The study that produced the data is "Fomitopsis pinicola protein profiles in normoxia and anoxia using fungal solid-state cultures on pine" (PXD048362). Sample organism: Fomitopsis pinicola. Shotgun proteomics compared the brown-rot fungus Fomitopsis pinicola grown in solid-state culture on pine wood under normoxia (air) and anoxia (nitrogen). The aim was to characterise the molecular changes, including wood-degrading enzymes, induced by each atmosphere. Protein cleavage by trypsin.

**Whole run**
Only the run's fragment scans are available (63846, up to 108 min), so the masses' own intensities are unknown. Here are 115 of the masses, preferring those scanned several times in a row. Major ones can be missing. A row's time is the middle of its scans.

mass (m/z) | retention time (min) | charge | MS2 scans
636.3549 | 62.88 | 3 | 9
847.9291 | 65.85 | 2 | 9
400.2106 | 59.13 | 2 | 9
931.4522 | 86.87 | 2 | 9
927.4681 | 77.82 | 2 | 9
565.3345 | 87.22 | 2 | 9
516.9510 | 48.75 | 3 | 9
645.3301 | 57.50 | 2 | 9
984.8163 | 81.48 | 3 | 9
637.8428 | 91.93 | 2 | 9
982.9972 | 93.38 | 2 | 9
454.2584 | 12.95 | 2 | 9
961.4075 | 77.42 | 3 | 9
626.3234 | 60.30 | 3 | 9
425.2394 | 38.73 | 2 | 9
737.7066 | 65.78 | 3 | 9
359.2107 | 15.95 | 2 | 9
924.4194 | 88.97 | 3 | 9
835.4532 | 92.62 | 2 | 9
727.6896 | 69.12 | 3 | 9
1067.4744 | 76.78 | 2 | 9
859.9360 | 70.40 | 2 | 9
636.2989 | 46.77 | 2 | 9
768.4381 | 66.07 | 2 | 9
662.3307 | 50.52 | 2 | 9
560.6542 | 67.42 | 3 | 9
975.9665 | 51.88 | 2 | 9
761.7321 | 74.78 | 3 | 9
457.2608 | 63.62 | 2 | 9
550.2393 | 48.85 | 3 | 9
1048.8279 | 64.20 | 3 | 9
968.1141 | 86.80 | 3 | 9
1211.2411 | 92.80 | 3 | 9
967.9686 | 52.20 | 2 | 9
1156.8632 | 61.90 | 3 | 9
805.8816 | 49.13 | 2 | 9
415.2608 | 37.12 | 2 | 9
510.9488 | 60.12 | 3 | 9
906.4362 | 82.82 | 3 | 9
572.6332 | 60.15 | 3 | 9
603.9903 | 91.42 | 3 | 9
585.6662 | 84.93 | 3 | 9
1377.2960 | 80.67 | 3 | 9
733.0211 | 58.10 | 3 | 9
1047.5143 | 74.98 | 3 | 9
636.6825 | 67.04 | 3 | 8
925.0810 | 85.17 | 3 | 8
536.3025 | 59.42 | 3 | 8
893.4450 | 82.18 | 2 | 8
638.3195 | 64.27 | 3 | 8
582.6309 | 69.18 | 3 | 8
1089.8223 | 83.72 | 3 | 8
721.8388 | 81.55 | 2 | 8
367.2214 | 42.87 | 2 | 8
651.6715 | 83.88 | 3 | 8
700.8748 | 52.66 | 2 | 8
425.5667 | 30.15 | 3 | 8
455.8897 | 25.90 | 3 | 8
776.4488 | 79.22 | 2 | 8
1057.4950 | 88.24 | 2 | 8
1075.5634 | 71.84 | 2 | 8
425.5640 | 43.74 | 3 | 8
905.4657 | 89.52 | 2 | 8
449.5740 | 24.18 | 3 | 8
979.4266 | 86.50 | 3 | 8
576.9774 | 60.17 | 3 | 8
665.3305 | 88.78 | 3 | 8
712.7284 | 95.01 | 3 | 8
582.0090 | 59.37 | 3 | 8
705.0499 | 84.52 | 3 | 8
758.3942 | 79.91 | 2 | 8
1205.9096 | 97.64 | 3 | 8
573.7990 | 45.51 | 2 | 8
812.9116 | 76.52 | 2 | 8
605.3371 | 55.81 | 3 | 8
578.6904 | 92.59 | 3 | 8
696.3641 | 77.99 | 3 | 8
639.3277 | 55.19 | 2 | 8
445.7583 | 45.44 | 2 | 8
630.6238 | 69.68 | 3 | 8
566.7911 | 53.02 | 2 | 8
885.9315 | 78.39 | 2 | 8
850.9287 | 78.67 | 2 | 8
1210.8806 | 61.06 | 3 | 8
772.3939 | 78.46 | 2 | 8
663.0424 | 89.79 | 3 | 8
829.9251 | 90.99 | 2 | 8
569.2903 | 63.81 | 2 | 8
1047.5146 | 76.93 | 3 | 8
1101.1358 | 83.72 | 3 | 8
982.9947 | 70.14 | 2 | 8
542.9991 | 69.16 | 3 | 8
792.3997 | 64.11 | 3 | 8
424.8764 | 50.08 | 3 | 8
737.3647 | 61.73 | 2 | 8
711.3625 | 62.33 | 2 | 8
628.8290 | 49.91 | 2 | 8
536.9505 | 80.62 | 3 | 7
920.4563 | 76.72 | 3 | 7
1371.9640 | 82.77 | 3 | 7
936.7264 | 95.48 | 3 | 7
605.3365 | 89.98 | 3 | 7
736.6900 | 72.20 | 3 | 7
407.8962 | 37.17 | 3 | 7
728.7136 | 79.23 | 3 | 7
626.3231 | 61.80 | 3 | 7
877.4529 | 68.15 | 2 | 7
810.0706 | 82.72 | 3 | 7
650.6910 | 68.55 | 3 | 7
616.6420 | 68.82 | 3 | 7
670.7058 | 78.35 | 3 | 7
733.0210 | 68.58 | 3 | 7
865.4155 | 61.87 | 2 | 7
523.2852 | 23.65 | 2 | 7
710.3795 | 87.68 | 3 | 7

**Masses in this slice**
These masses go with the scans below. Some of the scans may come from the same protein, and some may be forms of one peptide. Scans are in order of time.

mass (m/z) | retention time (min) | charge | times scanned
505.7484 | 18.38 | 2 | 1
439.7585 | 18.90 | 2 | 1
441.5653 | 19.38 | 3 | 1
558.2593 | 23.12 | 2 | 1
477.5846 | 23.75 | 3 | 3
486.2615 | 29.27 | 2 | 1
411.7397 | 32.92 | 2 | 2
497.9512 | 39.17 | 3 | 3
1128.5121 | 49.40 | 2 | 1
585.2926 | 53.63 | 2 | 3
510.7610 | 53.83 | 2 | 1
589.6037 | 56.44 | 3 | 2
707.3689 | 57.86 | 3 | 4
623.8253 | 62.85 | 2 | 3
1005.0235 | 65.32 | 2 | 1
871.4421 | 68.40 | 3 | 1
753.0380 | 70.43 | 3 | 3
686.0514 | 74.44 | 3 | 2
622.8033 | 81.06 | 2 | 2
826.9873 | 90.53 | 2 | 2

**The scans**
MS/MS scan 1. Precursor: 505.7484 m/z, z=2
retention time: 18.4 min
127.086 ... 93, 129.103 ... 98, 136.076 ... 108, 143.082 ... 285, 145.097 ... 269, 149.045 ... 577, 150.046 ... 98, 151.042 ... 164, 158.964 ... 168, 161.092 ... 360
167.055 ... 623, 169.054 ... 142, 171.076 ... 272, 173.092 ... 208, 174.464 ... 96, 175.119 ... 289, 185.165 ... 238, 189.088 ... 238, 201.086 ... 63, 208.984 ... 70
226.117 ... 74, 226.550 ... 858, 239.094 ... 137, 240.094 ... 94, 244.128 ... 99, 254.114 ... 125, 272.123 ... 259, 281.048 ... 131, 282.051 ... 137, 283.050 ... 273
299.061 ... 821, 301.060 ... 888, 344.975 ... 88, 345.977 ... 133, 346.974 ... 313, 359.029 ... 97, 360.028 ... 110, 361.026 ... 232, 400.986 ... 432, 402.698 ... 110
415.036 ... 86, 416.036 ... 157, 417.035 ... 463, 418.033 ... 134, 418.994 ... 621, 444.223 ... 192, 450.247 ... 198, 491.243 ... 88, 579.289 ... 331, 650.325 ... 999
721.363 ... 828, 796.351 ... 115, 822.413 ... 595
Assigned peaks:
175.119 y1 +R
450.247 y3 +QF
579.289 y4 +E
650.325 y5 +A
721.363 y6 +A
822.413 y7 +T
189.088 b2 +ST
402.698 y7-H2O(2+)
171.076 b2-H2O
272.123 b3-H2O
161.092 a2
226.117 int. TAA-H2O
244.128 int. TAA
Proposed sequence: STTAAEQFR
Probability: 99%

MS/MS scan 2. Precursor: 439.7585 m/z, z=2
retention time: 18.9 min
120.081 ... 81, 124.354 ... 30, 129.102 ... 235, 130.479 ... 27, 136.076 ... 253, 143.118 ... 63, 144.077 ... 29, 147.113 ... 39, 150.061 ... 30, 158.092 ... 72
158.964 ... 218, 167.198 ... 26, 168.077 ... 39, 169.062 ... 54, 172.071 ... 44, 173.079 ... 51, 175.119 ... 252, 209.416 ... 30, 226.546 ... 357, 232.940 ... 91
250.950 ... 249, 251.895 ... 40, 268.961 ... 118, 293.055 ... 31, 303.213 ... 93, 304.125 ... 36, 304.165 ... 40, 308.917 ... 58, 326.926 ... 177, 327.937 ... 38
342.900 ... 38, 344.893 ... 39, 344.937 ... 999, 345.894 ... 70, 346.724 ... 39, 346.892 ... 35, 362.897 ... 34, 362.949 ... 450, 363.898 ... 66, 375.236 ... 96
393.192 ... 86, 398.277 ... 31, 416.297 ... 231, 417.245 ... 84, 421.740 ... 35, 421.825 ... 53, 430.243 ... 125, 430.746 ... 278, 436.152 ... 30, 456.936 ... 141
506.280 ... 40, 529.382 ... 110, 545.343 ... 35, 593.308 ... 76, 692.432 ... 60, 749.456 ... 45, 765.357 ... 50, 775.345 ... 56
Assigned peaks:
175.119 y1 +R
303.213 y2 +K
416.297 y3 +I
529.382 y4 +L
692.432 y5 +Y
346.724 y5(2+)
749.456 y6 +G
375.236 y6(2+)
158.092 y1-NH3
169.062 b2-H2O
430.746 prec-H2O(2+)
136.076 immonium Y
Proposed sequence: EGYLIKR
Probability: 99%

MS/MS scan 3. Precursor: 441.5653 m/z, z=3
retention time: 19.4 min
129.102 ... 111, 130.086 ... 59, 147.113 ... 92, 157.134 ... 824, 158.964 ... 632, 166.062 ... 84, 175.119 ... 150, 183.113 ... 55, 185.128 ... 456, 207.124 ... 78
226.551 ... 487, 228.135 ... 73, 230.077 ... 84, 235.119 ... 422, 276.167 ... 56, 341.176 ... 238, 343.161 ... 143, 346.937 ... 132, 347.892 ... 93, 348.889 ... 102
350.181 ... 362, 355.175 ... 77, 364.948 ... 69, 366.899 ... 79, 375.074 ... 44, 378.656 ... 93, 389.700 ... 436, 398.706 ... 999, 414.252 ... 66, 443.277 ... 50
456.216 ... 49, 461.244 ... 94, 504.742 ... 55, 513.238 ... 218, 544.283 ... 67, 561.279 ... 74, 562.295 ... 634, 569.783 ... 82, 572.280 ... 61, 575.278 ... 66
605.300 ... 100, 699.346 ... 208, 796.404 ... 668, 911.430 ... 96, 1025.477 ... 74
Assigned peaks:
175.119 y1 +R
276.167 y2 +T
461.244 y4 +NA
562.295 y5 +T
699.346 y6 +H
350.181 y6(2+)
796.404 y7 +P
398.706 y7(2+)
911.430 y8 +D
456.216 y8(2+)
1025.477 y9 +N
513.238 y9(2+)
569.783 y10(2+) +L
605.300 y11(2+) +A
185.128 b2 +LA
544.283 y5-H2O
341.176 y6-H2O(2+)
389.700 y7-H2O(2+)
157.134 a2
207.124 int. PH-CO
228.135 int. LN
230.077 int. ND
235.119 int. PH
343.161 int. LND
Proposed sequence: LALNDPHTNATR
Probability: 99%

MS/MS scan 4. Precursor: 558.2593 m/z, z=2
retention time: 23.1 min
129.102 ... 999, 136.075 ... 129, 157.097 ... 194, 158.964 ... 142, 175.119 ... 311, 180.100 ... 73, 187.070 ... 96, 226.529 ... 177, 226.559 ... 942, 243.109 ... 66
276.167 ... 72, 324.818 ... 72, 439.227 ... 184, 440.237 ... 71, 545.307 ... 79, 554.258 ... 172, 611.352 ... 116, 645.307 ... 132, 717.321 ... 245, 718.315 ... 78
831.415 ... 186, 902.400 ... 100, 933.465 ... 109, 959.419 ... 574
Assigned peaks:
175.119 y1 +R
276.167 y2 +T
439.227 y3 +Y
554.258 y4 +D
717.321 y5 +Y
902.400 y7 +GQ
959.419 y8 +G
157.097 b2 +GV
129.102 a2
243.109 int. GGQ
136.075 immonium Y
Proposed sequence: GVGGQYDYTR
Probability: 99%

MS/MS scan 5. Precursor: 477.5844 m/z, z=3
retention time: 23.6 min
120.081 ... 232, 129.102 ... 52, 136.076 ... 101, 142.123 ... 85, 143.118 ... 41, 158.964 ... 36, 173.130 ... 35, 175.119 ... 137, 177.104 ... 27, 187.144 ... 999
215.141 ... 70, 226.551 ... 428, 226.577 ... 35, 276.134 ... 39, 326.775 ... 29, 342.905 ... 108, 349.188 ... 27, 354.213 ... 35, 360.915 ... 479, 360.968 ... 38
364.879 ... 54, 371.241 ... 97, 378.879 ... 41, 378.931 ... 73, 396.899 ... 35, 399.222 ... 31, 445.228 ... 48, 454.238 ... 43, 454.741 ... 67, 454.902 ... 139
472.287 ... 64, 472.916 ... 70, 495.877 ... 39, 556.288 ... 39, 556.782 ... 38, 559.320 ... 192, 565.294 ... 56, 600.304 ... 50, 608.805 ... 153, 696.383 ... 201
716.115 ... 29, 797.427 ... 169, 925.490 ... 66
Assigned peaks:
175.119 y1 +R
371.241 y3 +PV
472.287 y4 +T
559.320 y5 +S
696.383 y6 +H
797.427 y7 +T
399.222 y7(2+)
925.490 y8 +Q
565.294 y10(2+) +GF
608.805 y11(2+) +S
215.141 b2 +TI
354.213 y3-NH3
454.238 y8-H2O(2+)
454.741 y8-NH3(2+)
556.288 y10-H2O(2+)
556.782 y10-NH3(2+)
600.304 y11-NH3(2+)
187.144 a2
276.134 int. FQ
120.081 immonium F
Proposed sequence: TISGFQTHSTPVR
Probability: 99%

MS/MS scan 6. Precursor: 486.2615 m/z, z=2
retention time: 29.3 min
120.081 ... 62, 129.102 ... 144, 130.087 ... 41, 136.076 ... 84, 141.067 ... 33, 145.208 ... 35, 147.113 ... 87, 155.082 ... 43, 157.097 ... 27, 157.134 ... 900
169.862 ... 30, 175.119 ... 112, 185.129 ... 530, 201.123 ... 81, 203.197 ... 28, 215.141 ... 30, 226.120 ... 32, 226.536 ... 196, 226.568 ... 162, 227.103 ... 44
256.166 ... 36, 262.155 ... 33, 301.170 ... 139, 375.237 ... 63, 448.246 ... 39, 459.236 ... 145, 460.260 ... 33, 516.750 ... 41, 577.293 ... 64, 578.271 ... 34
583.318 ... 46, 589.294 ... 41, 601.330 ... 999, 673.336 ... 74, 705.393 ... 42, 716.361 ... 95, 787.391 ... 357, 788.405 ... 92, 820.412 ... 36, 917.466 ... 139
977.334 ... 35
Assigned peaks:
175.119 y1 +R
262.155 y2 +S
375.237 y3 +L
601.330 y5 +PE
301.170 y5(2+)
716.361 y6 +D
787.391 y7 +A
185.129 b2 +AL
256.166 b3 +A
583.318 y5-H2O
157.134 a2
201.123 int. LS
227.103 int. PE
Proposed sequence: ALADPELSR
Probability: 99%
Probable second peptide in the scan: LALEDPDKESVSR (3+, m/z 486.92): y5 577.293, y6 705.393, y7 820.412, y8 917.466

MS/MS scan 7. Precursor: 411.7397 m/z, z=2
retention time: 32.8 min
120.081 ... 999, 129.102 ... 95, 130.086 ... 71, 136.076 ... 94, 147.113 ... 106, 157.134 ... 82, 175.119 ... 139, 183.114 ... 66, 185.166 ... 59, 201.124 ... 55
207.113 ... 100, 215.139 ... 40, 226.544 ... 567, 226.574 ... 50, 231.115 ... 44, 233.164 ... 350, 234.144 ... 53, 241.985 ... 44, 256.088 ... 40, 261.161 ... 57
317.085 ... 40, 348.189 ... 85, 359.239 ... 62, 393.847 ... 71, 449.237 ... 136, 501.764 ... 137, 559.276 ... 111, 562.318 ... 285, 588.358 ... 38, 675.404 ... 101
Assigned peaks:
147.113 y1 +K
234.144 y2 +S
348.189 y3 +N
449.237 y4 +T
562.318 y5 +L
675.404 y6 +L
261.161 b2 +FL
129.102 y1-H2O
130.086 y1-NH3
233.164 a2
215.139 int. LT
120.081 immonium F
Proposed sequence: FLLTNSK
Probability: 99%

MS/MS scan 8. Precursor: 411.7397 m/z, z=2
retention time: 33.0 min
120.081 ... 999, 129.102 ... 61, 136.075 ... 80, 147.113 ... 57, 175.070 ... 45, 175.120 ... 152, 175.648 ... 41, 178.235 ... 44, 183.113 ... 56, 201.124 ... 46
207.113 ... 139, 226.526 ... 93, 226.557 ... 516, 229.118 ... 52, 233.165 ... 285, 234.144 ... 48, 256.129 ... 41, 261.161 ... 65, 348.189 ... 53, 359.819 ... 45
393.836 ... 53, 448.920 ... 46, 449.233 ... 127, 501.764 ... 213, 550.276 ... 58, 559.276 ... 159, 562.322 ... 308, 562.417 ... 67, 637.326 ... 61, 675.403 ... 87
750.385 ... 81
The same precursor as scan 7 and at about the same time. Shared peaks include scan 7's b2, y1, y2, y3, y4, y5 and y6.
Assigned peaks:
147.113 y1 +K
234.144 y2 +S
348.189 y3 +N
449.233 y4 +T
562.322 y5 +L
675.403 y6 +L
261.161 b2 +FL
129.102 y1-H2O
233.165 a2
120.081 immonium F
Proposed sequence: FLLTNSK
Probability: 99%

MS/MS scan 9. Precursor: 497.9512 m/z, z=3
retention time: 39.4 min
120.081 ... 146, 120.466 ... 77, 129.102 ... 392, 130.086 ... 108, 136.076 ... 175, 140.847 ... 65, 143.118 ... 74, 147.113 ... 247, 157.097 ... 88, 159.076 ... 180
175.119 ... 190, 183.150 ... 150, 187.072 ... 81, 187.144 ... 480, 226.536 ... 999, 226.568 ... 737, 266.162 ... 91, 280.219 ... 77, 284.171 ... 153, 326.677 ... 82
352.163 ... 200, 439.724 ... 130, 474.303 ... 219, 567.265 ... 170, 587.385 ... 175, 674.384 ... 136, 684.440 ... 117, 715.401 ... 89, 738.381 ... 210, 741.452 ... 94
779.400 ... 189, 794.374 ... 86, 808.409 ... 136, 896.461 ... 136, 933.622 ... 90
Assigned peaks:
175.119 y1 +R
474.303 y4 +LSV
587.385 y5 +L
684.440 y6 +P
741.452 y7 +G
567.265 b5
808.409 b8 +LAG
Proposed sequence: HRGDTLAGPLLSVR
Probability: 90%

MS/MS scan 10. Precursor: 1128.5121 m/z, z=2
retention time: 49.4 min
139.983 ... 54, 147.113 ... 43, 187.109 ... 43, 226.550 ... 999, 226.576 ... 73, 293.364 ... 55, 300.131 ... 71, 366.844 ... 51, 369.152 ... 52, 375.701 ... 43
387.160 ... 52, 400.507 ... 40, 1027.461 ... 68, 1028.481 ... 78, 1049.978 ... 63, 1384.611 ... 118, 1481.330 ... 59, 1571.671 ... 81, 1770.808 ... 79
Assigned peaks:
147.113 y1 +K
1027.461 y10
1384.611 y13 +NQD
1770.808 y16 +SIW
300.131 b3 +NGQ
387.160 b4 +S
369.152 b4-H2O
Proposed sequence: NGQSVSIWNQDGGTSSEQAYK
Probability: 90%

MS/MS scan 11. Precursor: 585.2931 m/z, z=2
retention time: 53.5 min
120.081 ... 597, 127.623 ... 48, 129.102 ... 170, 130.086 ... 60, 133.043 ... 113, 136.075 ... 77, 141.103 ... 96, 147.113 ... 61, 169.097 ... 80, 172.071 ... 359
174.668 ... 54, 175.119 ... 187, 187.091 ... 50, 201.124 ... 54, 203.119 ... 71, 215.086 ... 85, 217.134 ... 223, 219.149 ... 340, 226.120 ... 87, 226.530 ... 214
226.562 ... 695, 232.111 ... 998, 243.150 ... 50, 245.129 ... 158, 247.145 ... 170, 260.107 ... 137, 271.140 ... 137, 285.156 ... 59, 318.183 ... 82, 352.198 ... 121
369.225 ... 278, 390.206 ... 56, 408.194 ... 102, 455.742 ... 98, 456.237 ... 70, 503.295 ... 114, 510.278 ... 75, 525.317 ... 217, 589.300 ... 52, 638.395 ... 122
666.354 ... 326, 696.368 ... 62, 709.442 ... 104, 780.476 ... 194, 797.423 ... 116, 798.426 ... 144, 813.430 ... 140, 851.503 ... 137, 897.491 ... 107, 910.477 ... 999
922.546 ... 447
Assigned peaks:
175.119 y1 +R
390.206 y3 +TN
503.295 y4 +I
666.354 y5 +Y
813.430 y6 +F
910.477 y7 +P
455.742 y7(2+)
260.107 b2 +C[Carbamidomethyl]V
243.150 y4-H2O(2+)
133.043 a1
232.111 a2
217.134 int. PF-CO
245.129 int. PF
408.194 int. PFY
120.081 immonium F
136.075 immonium Y
Proposed sequence: C[Carbamidomethyl]VPFYITNR
Probability: 99%
Probable second peptide in the scan: FVAAAAIGVPPR (2+, m/z 584.85): b2 247.145, b3 318.183, y3 369.225, y5 525.317, y6 638.395, y8 780.476, y10 922.546

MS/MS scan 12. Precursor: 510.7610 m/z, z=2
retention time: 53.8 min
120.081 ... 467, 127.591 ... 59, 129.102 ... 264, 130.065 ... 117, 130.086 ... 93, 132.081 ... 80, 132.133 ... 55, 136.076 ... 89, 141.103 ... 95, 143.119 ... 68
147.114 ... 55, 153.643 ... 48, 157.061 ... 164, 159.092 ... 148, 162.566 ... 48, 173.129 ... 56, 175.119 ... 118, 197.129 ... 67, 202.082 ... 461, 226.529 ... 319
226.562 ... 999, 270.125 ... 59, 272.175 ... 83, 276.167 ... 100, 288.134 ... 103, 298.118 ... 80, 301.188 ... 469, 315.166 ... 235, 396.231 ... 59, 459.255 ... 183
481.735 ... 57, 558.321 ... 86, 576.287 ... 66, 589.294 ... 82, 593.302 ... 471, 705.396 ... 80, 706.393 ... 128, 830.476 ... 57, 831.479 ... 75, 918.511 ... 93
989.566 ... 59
Assigned peaks:
147.114 y1 +K
301.188 y3 +PG
459.255 y5 +SA
558.321 y6 +V
705.396 y7 +F
129.102 y1-H2O
130.086 y1-NH3
298.118 b2-H2O
288.134 a2
120.081 immonium F
159.092 immonium W
Proposed sequence: EWFVSAPGK
Probability: 99%

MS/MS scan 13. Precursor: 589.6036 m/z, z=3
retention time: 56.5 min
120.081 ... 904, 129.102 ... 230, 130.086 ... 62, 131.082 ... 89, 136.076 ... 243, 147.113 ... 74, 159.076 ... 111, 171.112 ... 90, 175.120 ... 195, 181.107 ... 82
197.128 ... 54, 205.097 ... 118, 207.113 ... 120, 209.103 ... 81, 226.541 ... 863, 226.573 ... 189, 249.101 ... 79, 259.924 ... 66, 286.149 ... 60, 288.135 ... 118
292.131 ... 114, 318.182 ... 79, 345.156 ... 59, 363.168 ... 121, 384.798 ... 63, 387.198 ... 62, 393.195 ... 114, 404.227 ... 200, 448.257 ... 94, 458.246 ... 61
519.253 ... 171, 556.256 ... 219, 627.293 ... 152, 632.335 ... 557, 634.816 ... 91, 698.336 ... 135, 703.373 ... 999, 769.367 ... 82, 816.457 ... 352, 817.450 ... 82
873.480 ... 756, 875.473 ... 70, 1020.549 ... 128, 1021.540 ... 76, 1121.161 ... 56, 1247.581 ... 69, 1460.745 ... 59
Assigned peaks:
175.120 y1 +R
393.195 y3 +MS
556.256 y4 +Y
627.293 y5 +A
698.336 y6 +A
769.367 y7 +A
197.128 b2 +VP
136.076 immonium Y
Proposed sequence: VPWHYGEEAAAYMSR
Probability: 90%
Probable second peptide in the scan: ASFGLALDTQR (2+, m/z 589.81): b2 159.076, b4 363.168, y3 404.227, y4 519.253, y5 632.335, y6 703.373, y7 816.457, y8 873.480, y9 1020.549

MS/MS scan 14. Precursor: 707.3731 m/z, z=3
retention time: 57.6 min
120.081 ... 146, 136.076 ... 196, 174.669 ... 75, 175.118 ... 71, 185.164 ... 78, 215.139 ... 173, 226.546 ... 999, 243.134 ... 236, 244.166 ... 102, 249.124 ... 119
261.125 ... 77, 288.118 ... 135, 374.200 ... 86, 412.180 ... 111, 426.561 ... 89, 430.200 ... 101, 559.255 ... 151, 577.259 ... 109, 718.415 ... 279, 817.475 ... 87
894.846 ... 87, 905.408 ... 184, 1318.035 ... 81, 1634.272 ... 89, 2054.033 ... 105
Assigned peaks:
244.166 y2 +PK
718.415 y6
817.475 y7 +V
374.200 b3 +VHH
905.408 b8
136.076 immonium Y
Proposed sequence: VHHVDTTDPSTLVPYLTPK
Probability: 90%

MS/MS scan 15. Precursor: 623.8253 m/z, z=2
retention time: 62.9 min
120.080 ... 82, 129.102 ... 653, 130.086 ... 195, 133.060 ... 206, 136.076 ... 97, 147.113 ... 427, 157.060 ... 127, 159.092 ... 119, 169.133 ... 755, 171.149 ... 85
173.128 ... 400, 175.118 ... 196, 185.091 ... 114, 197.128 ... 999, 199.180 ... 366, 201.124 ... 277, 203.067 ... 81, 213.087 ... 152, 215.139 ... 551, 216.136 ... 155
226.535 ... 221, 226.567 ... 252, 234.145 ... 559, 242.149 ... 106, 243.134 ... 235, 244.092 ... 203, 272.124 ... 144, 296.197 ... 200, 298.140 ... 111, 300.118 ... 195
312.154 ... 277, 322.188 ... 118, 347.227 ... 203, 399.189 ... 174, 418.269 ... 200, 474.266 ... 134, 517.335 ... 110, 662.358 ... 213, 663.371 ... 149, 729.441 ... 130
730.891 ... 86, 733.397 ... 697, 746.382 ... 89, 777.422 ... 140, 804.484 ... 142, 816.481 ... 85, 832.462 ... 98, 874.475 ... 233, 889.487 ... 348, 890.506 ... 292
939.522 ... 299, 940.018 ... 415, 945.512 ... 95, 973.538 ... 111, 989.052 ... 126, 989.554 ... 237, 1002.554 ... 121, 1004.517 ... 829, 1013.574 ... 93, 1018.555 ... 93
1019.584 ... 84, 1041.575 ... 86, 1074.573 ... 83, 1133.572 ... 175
Assigned peaks:
175.118 y1 +R
662.358 y5
733.397 y6 +A
832.462 y7 +V
889.487 y8 +G
1004.517 y9 +D
243.134 b2 +LE
215.139 a2
272.124 int. DGV
159.092 immonium W
Proposed sequence: LEDGVASWTLR
Probability: 99%

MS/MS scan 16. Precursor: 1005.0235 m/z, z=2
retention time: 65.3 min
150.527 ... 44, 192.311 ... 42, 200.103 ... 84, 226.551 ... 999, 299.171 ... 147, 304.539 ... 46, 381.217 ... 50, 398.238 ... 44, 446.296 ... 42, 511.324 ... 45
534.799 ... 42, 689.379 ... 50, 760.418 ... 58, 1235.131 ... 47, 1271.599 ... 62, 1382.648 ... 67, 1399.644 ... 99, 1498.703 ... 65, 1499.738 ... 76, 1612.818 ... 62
Assigned peaks:
689.379 y7
760.418 y8 +A
1271.599 y12
1399.644 y13 +Q
1498.703 y14 +V
200.103 b2 +QA
299.171 b3 +V
398.238 b4 +V
511.324 b5 +L
381.217 b4-NH3
Proposed sequence: QAVVLVQTC[Carbamidomethyl]SYAGTGDVLK
Probability: 90%

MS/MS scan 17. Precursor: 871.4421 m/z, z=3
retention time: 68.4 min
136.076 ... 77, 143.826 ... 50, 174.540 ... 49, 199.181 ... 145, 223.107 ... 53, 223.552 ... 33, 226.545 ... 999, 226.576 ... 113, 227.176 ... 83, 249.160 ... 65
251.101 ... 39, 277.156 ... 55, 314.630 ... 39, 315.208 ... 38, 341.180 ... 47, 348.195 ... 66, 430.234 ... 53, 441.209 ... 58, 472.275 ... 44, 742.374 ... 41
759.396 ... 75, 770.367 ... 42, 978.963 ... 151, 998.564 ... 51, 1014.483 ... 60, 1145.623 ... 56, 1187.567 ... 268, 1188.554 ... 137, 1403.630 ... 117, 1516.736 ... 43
Assigned peaks:
1187.567 y10
1403.630 y12 +SE
1516.736 y13 +I
978.963 y18(2+)
1014.483 y19(2+) +A
227.176 b2 +LL
472.275 b5 +SAS
742.374 y6-H2O
199.181 a2
441.209 int. PAGSQ
136.076 immonium Y
Proposed sequence: LLSASLAPAGSQISEPGSWGHEYVR
Probability: 90%

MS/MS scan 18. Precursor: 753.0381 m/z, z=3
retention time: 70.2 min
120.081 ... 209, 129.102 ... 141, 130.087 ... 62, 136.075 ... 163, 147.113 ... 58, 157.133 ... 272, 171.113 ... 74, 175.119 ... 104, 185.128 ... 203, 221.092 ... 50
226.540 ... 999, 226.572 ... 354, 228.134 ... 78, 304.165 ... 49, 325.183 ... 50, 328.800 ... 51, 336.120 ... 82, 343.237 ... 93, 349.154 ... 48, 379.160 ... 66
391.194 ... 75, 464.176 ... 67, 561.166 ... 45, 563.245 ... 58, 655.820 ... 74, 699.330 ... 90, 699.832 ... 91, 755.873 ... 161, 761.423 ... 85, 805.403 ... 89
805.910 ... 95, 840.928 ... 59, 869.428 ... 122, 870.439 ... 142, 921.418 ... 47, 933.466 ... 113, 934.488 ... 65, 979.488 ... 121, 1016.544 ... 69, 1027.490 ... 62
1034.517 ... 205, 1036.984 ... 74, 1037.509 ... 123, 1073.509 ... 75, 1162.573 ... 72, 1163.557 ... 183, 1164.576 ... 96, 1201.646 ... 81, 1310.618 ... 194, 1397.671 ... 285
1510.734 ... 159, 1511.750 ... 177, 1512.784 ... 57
Assigned peaks:
175.119 y1 +R
304.165 y2 +E
391.194 y3 +S
761.423 y6 +KEL
933.466 y8 +GD
1034.517 y9 +T
1163.557 y10 +E
1310.618 y11 +F
655.820 y11(2+)
1397.671 y12 +S
699.330 y12(2+)
1510.734 y13 +L
755.873 y13(2+)
805.403 y14(2+) +V
840.928 y15(2+) +A
869.428 y16(2+) +G
979.488 y18(2+) +GY
1036.984 y19(2+) +D
185.128 b2 +IA
157.133 a2
171.113 int. AV
221.092 int. GY
228.134 int. GAV
336.120 int. DGY
120.081 immonium F
136.075 immonium Y
699.832 y12(2+)+i
805.910 y14(2+)+i
1511.750 y13+i
Proposed sequence: IADGYGAVLSFETGDKELSER
Probability: 99%

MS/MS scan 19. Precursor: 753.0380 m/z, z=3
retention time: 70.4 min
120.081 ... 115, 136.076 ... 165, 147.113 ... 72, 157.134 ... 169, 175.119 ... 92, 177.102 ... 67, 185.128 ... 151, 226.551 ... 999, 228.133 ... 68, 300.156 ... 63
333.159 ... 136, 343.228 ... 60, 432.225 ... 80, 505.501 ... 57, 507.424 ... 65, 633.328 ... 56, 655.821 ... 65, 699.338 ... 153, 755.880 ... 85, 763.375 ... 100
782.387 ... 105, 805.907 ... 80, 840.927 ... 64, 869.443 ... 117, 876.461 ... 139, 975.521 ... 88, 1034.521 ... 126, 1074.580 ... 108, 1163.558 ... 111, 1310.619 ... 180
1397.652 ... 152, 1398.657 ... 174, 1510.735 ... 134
Same precursor as scan 18 and at about the same time. Shared peaks include that scan's y11, y11(2+), y12, y12(2+), y13, y13(2+), y15(2+) and y16(2+).
Assigned peaks:
175.119 y1 +R
633.328 y5
1034.521 y9
1163.558 y10 +E
1310.619 y11 +F
655.821 y11(2+)
1397.652 y12 +S
699.338 y12(2+)
1510.735 y13 +L
755.880 y13(2+)
840.927 y15(2+) +AV
869.443 y16(2+) +G
185.128 b2 +IA
300.156 b3 +D
157.134 a2
228.133 int. GAV
120.081 immonium F
136.076 immonium Y
1398.657 y12+i
Proposed sequence: IADGYGAVLSFETGDKELSER
Probability: 99%

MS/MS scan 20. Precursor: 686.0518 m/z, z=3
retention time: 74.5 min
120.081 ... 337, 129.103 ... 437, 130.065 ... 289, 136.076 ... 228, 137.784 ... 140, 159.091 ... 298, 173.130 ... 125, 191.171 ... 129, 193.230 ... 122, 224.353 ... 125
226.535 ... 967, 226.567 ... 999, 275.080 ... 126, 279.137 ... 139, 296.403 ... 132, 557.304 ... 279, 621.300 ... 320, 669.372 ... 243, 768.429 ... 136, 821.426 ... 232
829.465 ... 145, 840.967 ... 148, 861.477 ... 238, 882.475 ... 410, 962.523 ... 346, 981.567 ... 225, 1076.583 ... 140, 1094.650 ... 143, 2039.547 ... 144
Assigned peaks:
861.477 y9
962.523 y10 +T
669.372 b6
768.429 b7 +V
882.475 b8 +N
981.567 b9 +V
1094.650 b10 +I
840.967 b16(2+)
129.103 y1-H2O
Proposed sequence: RGNEVIVNVITGSVELSAAK
Probability: 90%

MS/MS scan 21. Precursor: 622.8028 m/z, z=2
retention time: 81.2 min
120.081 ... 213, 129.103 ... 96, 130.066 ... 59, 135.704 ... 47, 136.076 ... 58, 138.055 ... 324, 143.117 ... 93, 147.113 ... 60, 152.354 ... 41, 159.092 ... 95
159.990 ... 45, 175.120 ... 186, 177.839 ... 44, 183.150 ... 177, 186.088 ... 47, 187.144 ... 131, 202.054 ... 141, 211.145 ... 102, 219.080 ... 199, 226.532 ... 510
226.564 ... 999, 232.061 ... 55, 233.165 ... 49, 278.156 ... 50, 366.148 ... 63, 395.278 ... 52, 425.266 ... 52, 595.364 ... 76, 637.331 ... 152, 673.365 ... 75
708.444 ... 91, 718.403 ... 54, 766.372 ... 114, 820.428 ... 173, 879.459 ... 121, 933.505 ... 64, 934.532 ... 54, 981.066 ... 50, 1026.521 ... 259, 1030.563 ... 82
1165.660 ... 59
Assigned peaks:
175.120 y1 +R
637.331 y5
766.372 y6 +E
879.459 y7 +L
1026.521 y8 +F
219.080 b2 +AM[Oxidation]
366.148 b3 +F
120.081 immonium F
Proposed sequence: AM[Oxidation]FLEFLSDR
Probability: 75%
Other contenders: AM[Oxidation]FIEFLSDR 25%

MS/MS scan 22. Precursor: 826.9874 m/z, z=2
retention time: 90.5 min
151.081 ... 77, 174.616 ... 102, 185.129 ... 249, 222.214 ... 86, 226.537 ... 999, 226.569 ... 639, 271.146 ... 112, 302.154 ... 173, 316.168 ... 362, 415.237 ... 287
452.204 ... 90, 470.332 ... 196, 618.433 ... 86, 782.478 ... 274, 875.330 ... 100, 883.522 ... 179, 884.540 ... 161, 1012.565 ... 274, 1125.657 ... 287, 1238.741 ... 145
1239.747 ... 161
Assigned peaks:
470.332 y4
782.478 y7 +PTN
883.522 y8 +T
1012.565 y9 +E
1125.657 y10 +L
1238.741 y11 +L
185.129 b2 +IA
316.168 b3 +M
415.237 b4 +V
302.154 int. AMV
1239.747 y11+i
Proposed sequence: IAMVLLETPTNPLLK
Probability: 99%

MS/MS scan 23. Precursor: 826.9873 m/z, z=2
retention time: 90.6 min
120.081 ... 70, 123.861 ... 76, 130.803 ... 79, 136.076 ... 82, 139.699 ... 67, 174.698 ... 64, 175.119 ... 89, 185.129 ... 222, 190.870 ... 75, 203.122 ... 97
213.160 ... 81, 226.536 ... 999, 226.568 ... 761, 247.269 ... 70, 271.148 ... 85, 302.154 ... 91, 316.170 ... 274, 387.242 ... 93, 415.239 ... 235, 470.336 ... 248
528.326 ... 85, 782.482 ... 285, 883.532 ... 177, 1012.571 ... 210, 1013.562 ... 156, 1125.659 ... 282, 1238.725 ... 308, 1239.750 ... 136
Same precursor as scan 22 and at about the same time. The peaks in common include scan 22's b2, b3, b4, y4, y7, y8, y9 and y10.
Assigned peaks:
470.336 y4
782.482 y7 +PTN
883.532 y8 +T
1012.571 y9 +E
1125.659 y10 +L
185.129 b2 +IA
316.170 b3 +M
415.239 b4 +V
528.326 b5 +L
387.242 a4
213.160 int. VL
302.154 int. AMV
Proposed sequence: IAMVLLETPTNPLLK
Probability: 99%

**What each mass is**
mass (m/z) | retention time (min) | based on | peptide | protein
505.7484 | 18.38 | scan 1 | STTAAEQFR | Cystathionine beta-lyase (S8FT33)
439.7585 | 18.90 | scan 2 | EGYLIKR | alpha-D-xyloside xylohydrolase (S8G6T4)
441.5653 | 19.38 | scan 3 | LALNDPHTNATR | Cystathionine beta-lyase (S8FT33)
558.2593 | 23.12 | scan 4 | GVGGQYDYTR | Cystathionine beta-lyase (S8FT33)
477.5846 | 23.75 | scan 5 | TISGFQTHSTPVR | 26S proteasome regulatory subunit RPN1 (S8FGC2)
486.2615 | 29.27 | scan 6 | ALADPELSR | Cystathionine beta-lyase (S8FT33)
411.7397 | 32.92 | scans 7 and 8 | FLLTNSK | Cystathionine beta-lyase (S8FT33)
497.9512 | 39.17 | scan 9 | HRGDTLAGPLLSVR | alpha-D-xyloside xylohydrolase (S8G6T4)
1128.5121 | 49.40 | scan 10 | NGQSVSIWNQDGGTSSEQAYK | alpha-D-xyloside xylohydrolase (S8G6T4)
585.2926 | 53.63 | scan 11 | C[Carbamidomethyl]VPFYITNR | alpha-D-xyloside xylohydrolase (S8G6T4)
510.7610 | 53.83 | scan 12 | EWFVSAPGK | Cystathionine beta-lyase (S8FT33)
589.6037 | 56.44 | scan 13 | VPWHYGEEAAAYMSR | alpha-D-xyloside xylohydrolase (S8G6T4)
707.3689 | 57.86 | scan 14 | VHHVDTTDPSTLVPYLTPK | Cystathionine beta-lyase (S8FT33)
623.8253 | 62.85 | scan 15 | LEDGVASWTLR | alpha-D-xyloside xylohydrolase (S8G6T4)
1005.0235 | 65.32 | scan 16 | QAVVLVQTC[Carbamidomethyl]SYAGTGDVLK | 26S proteasome regulatory subunit RPN1 (S8FGC2)
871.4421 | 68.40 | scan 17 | LLSASLAPAGSQISEPGSWGHEYVR | 26S proteasome regulatory subunit RPN1 (S8FGC2)
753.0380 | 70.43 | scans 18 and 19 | IADGYGAVLSFETGDKELSER | Cystathionine beta-lyase (S8FT33)
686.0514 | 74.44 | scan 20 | RGNEVIVNVITGSVELSAAK | alpha-D-xyloside xylohydrolase (S8G6T4)
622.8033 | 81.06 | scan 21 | AM[Oxidation]FLEFLSDR (I or L uncertain) | alpha-D-xyloside xylohydrolase (S8G6T4)
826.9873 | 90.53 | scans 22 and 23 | IAMVLLETPTNPLLK | Cystathionine beta-lyase (S8FT33)

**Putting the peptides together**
- Scans 1, 3, 4, 6, 7, 8, 12, 14, 18, 19, 22 and 23: 9 peptides of Cystathionine beta-lyase (FOMPIDRAFT_1145026, S8FT33, Fomitopsis schrenkii). These scans cover residues 57-66, 136-169, 309-329, 423-434, 440-448, 693-699, 739-747 and 780-788 of its 896 residues.
- Scans 2, 9, 10, 11, 13, 15, 20 and 21: 8 peptides of alpha-D-xyloside xylohydrolase (FOMPIDRAFT_41842, S8G6T4, Fomitopsis schrenkii). These scans cover residues 43-56, 95-105, 184-213, 373-379, 556-570, 599-608 and 732-751 of its 774 residues.
- Scans 5, 16 and 17: 3 peptides of 26S proteasome regulatory subunit RPN1 (FOMPIDRAFT_160092, S8FGC2, Fomitopsis schrenkii). These scans cover residues 141-165, 630-648 and 902-914 of its 955 residues.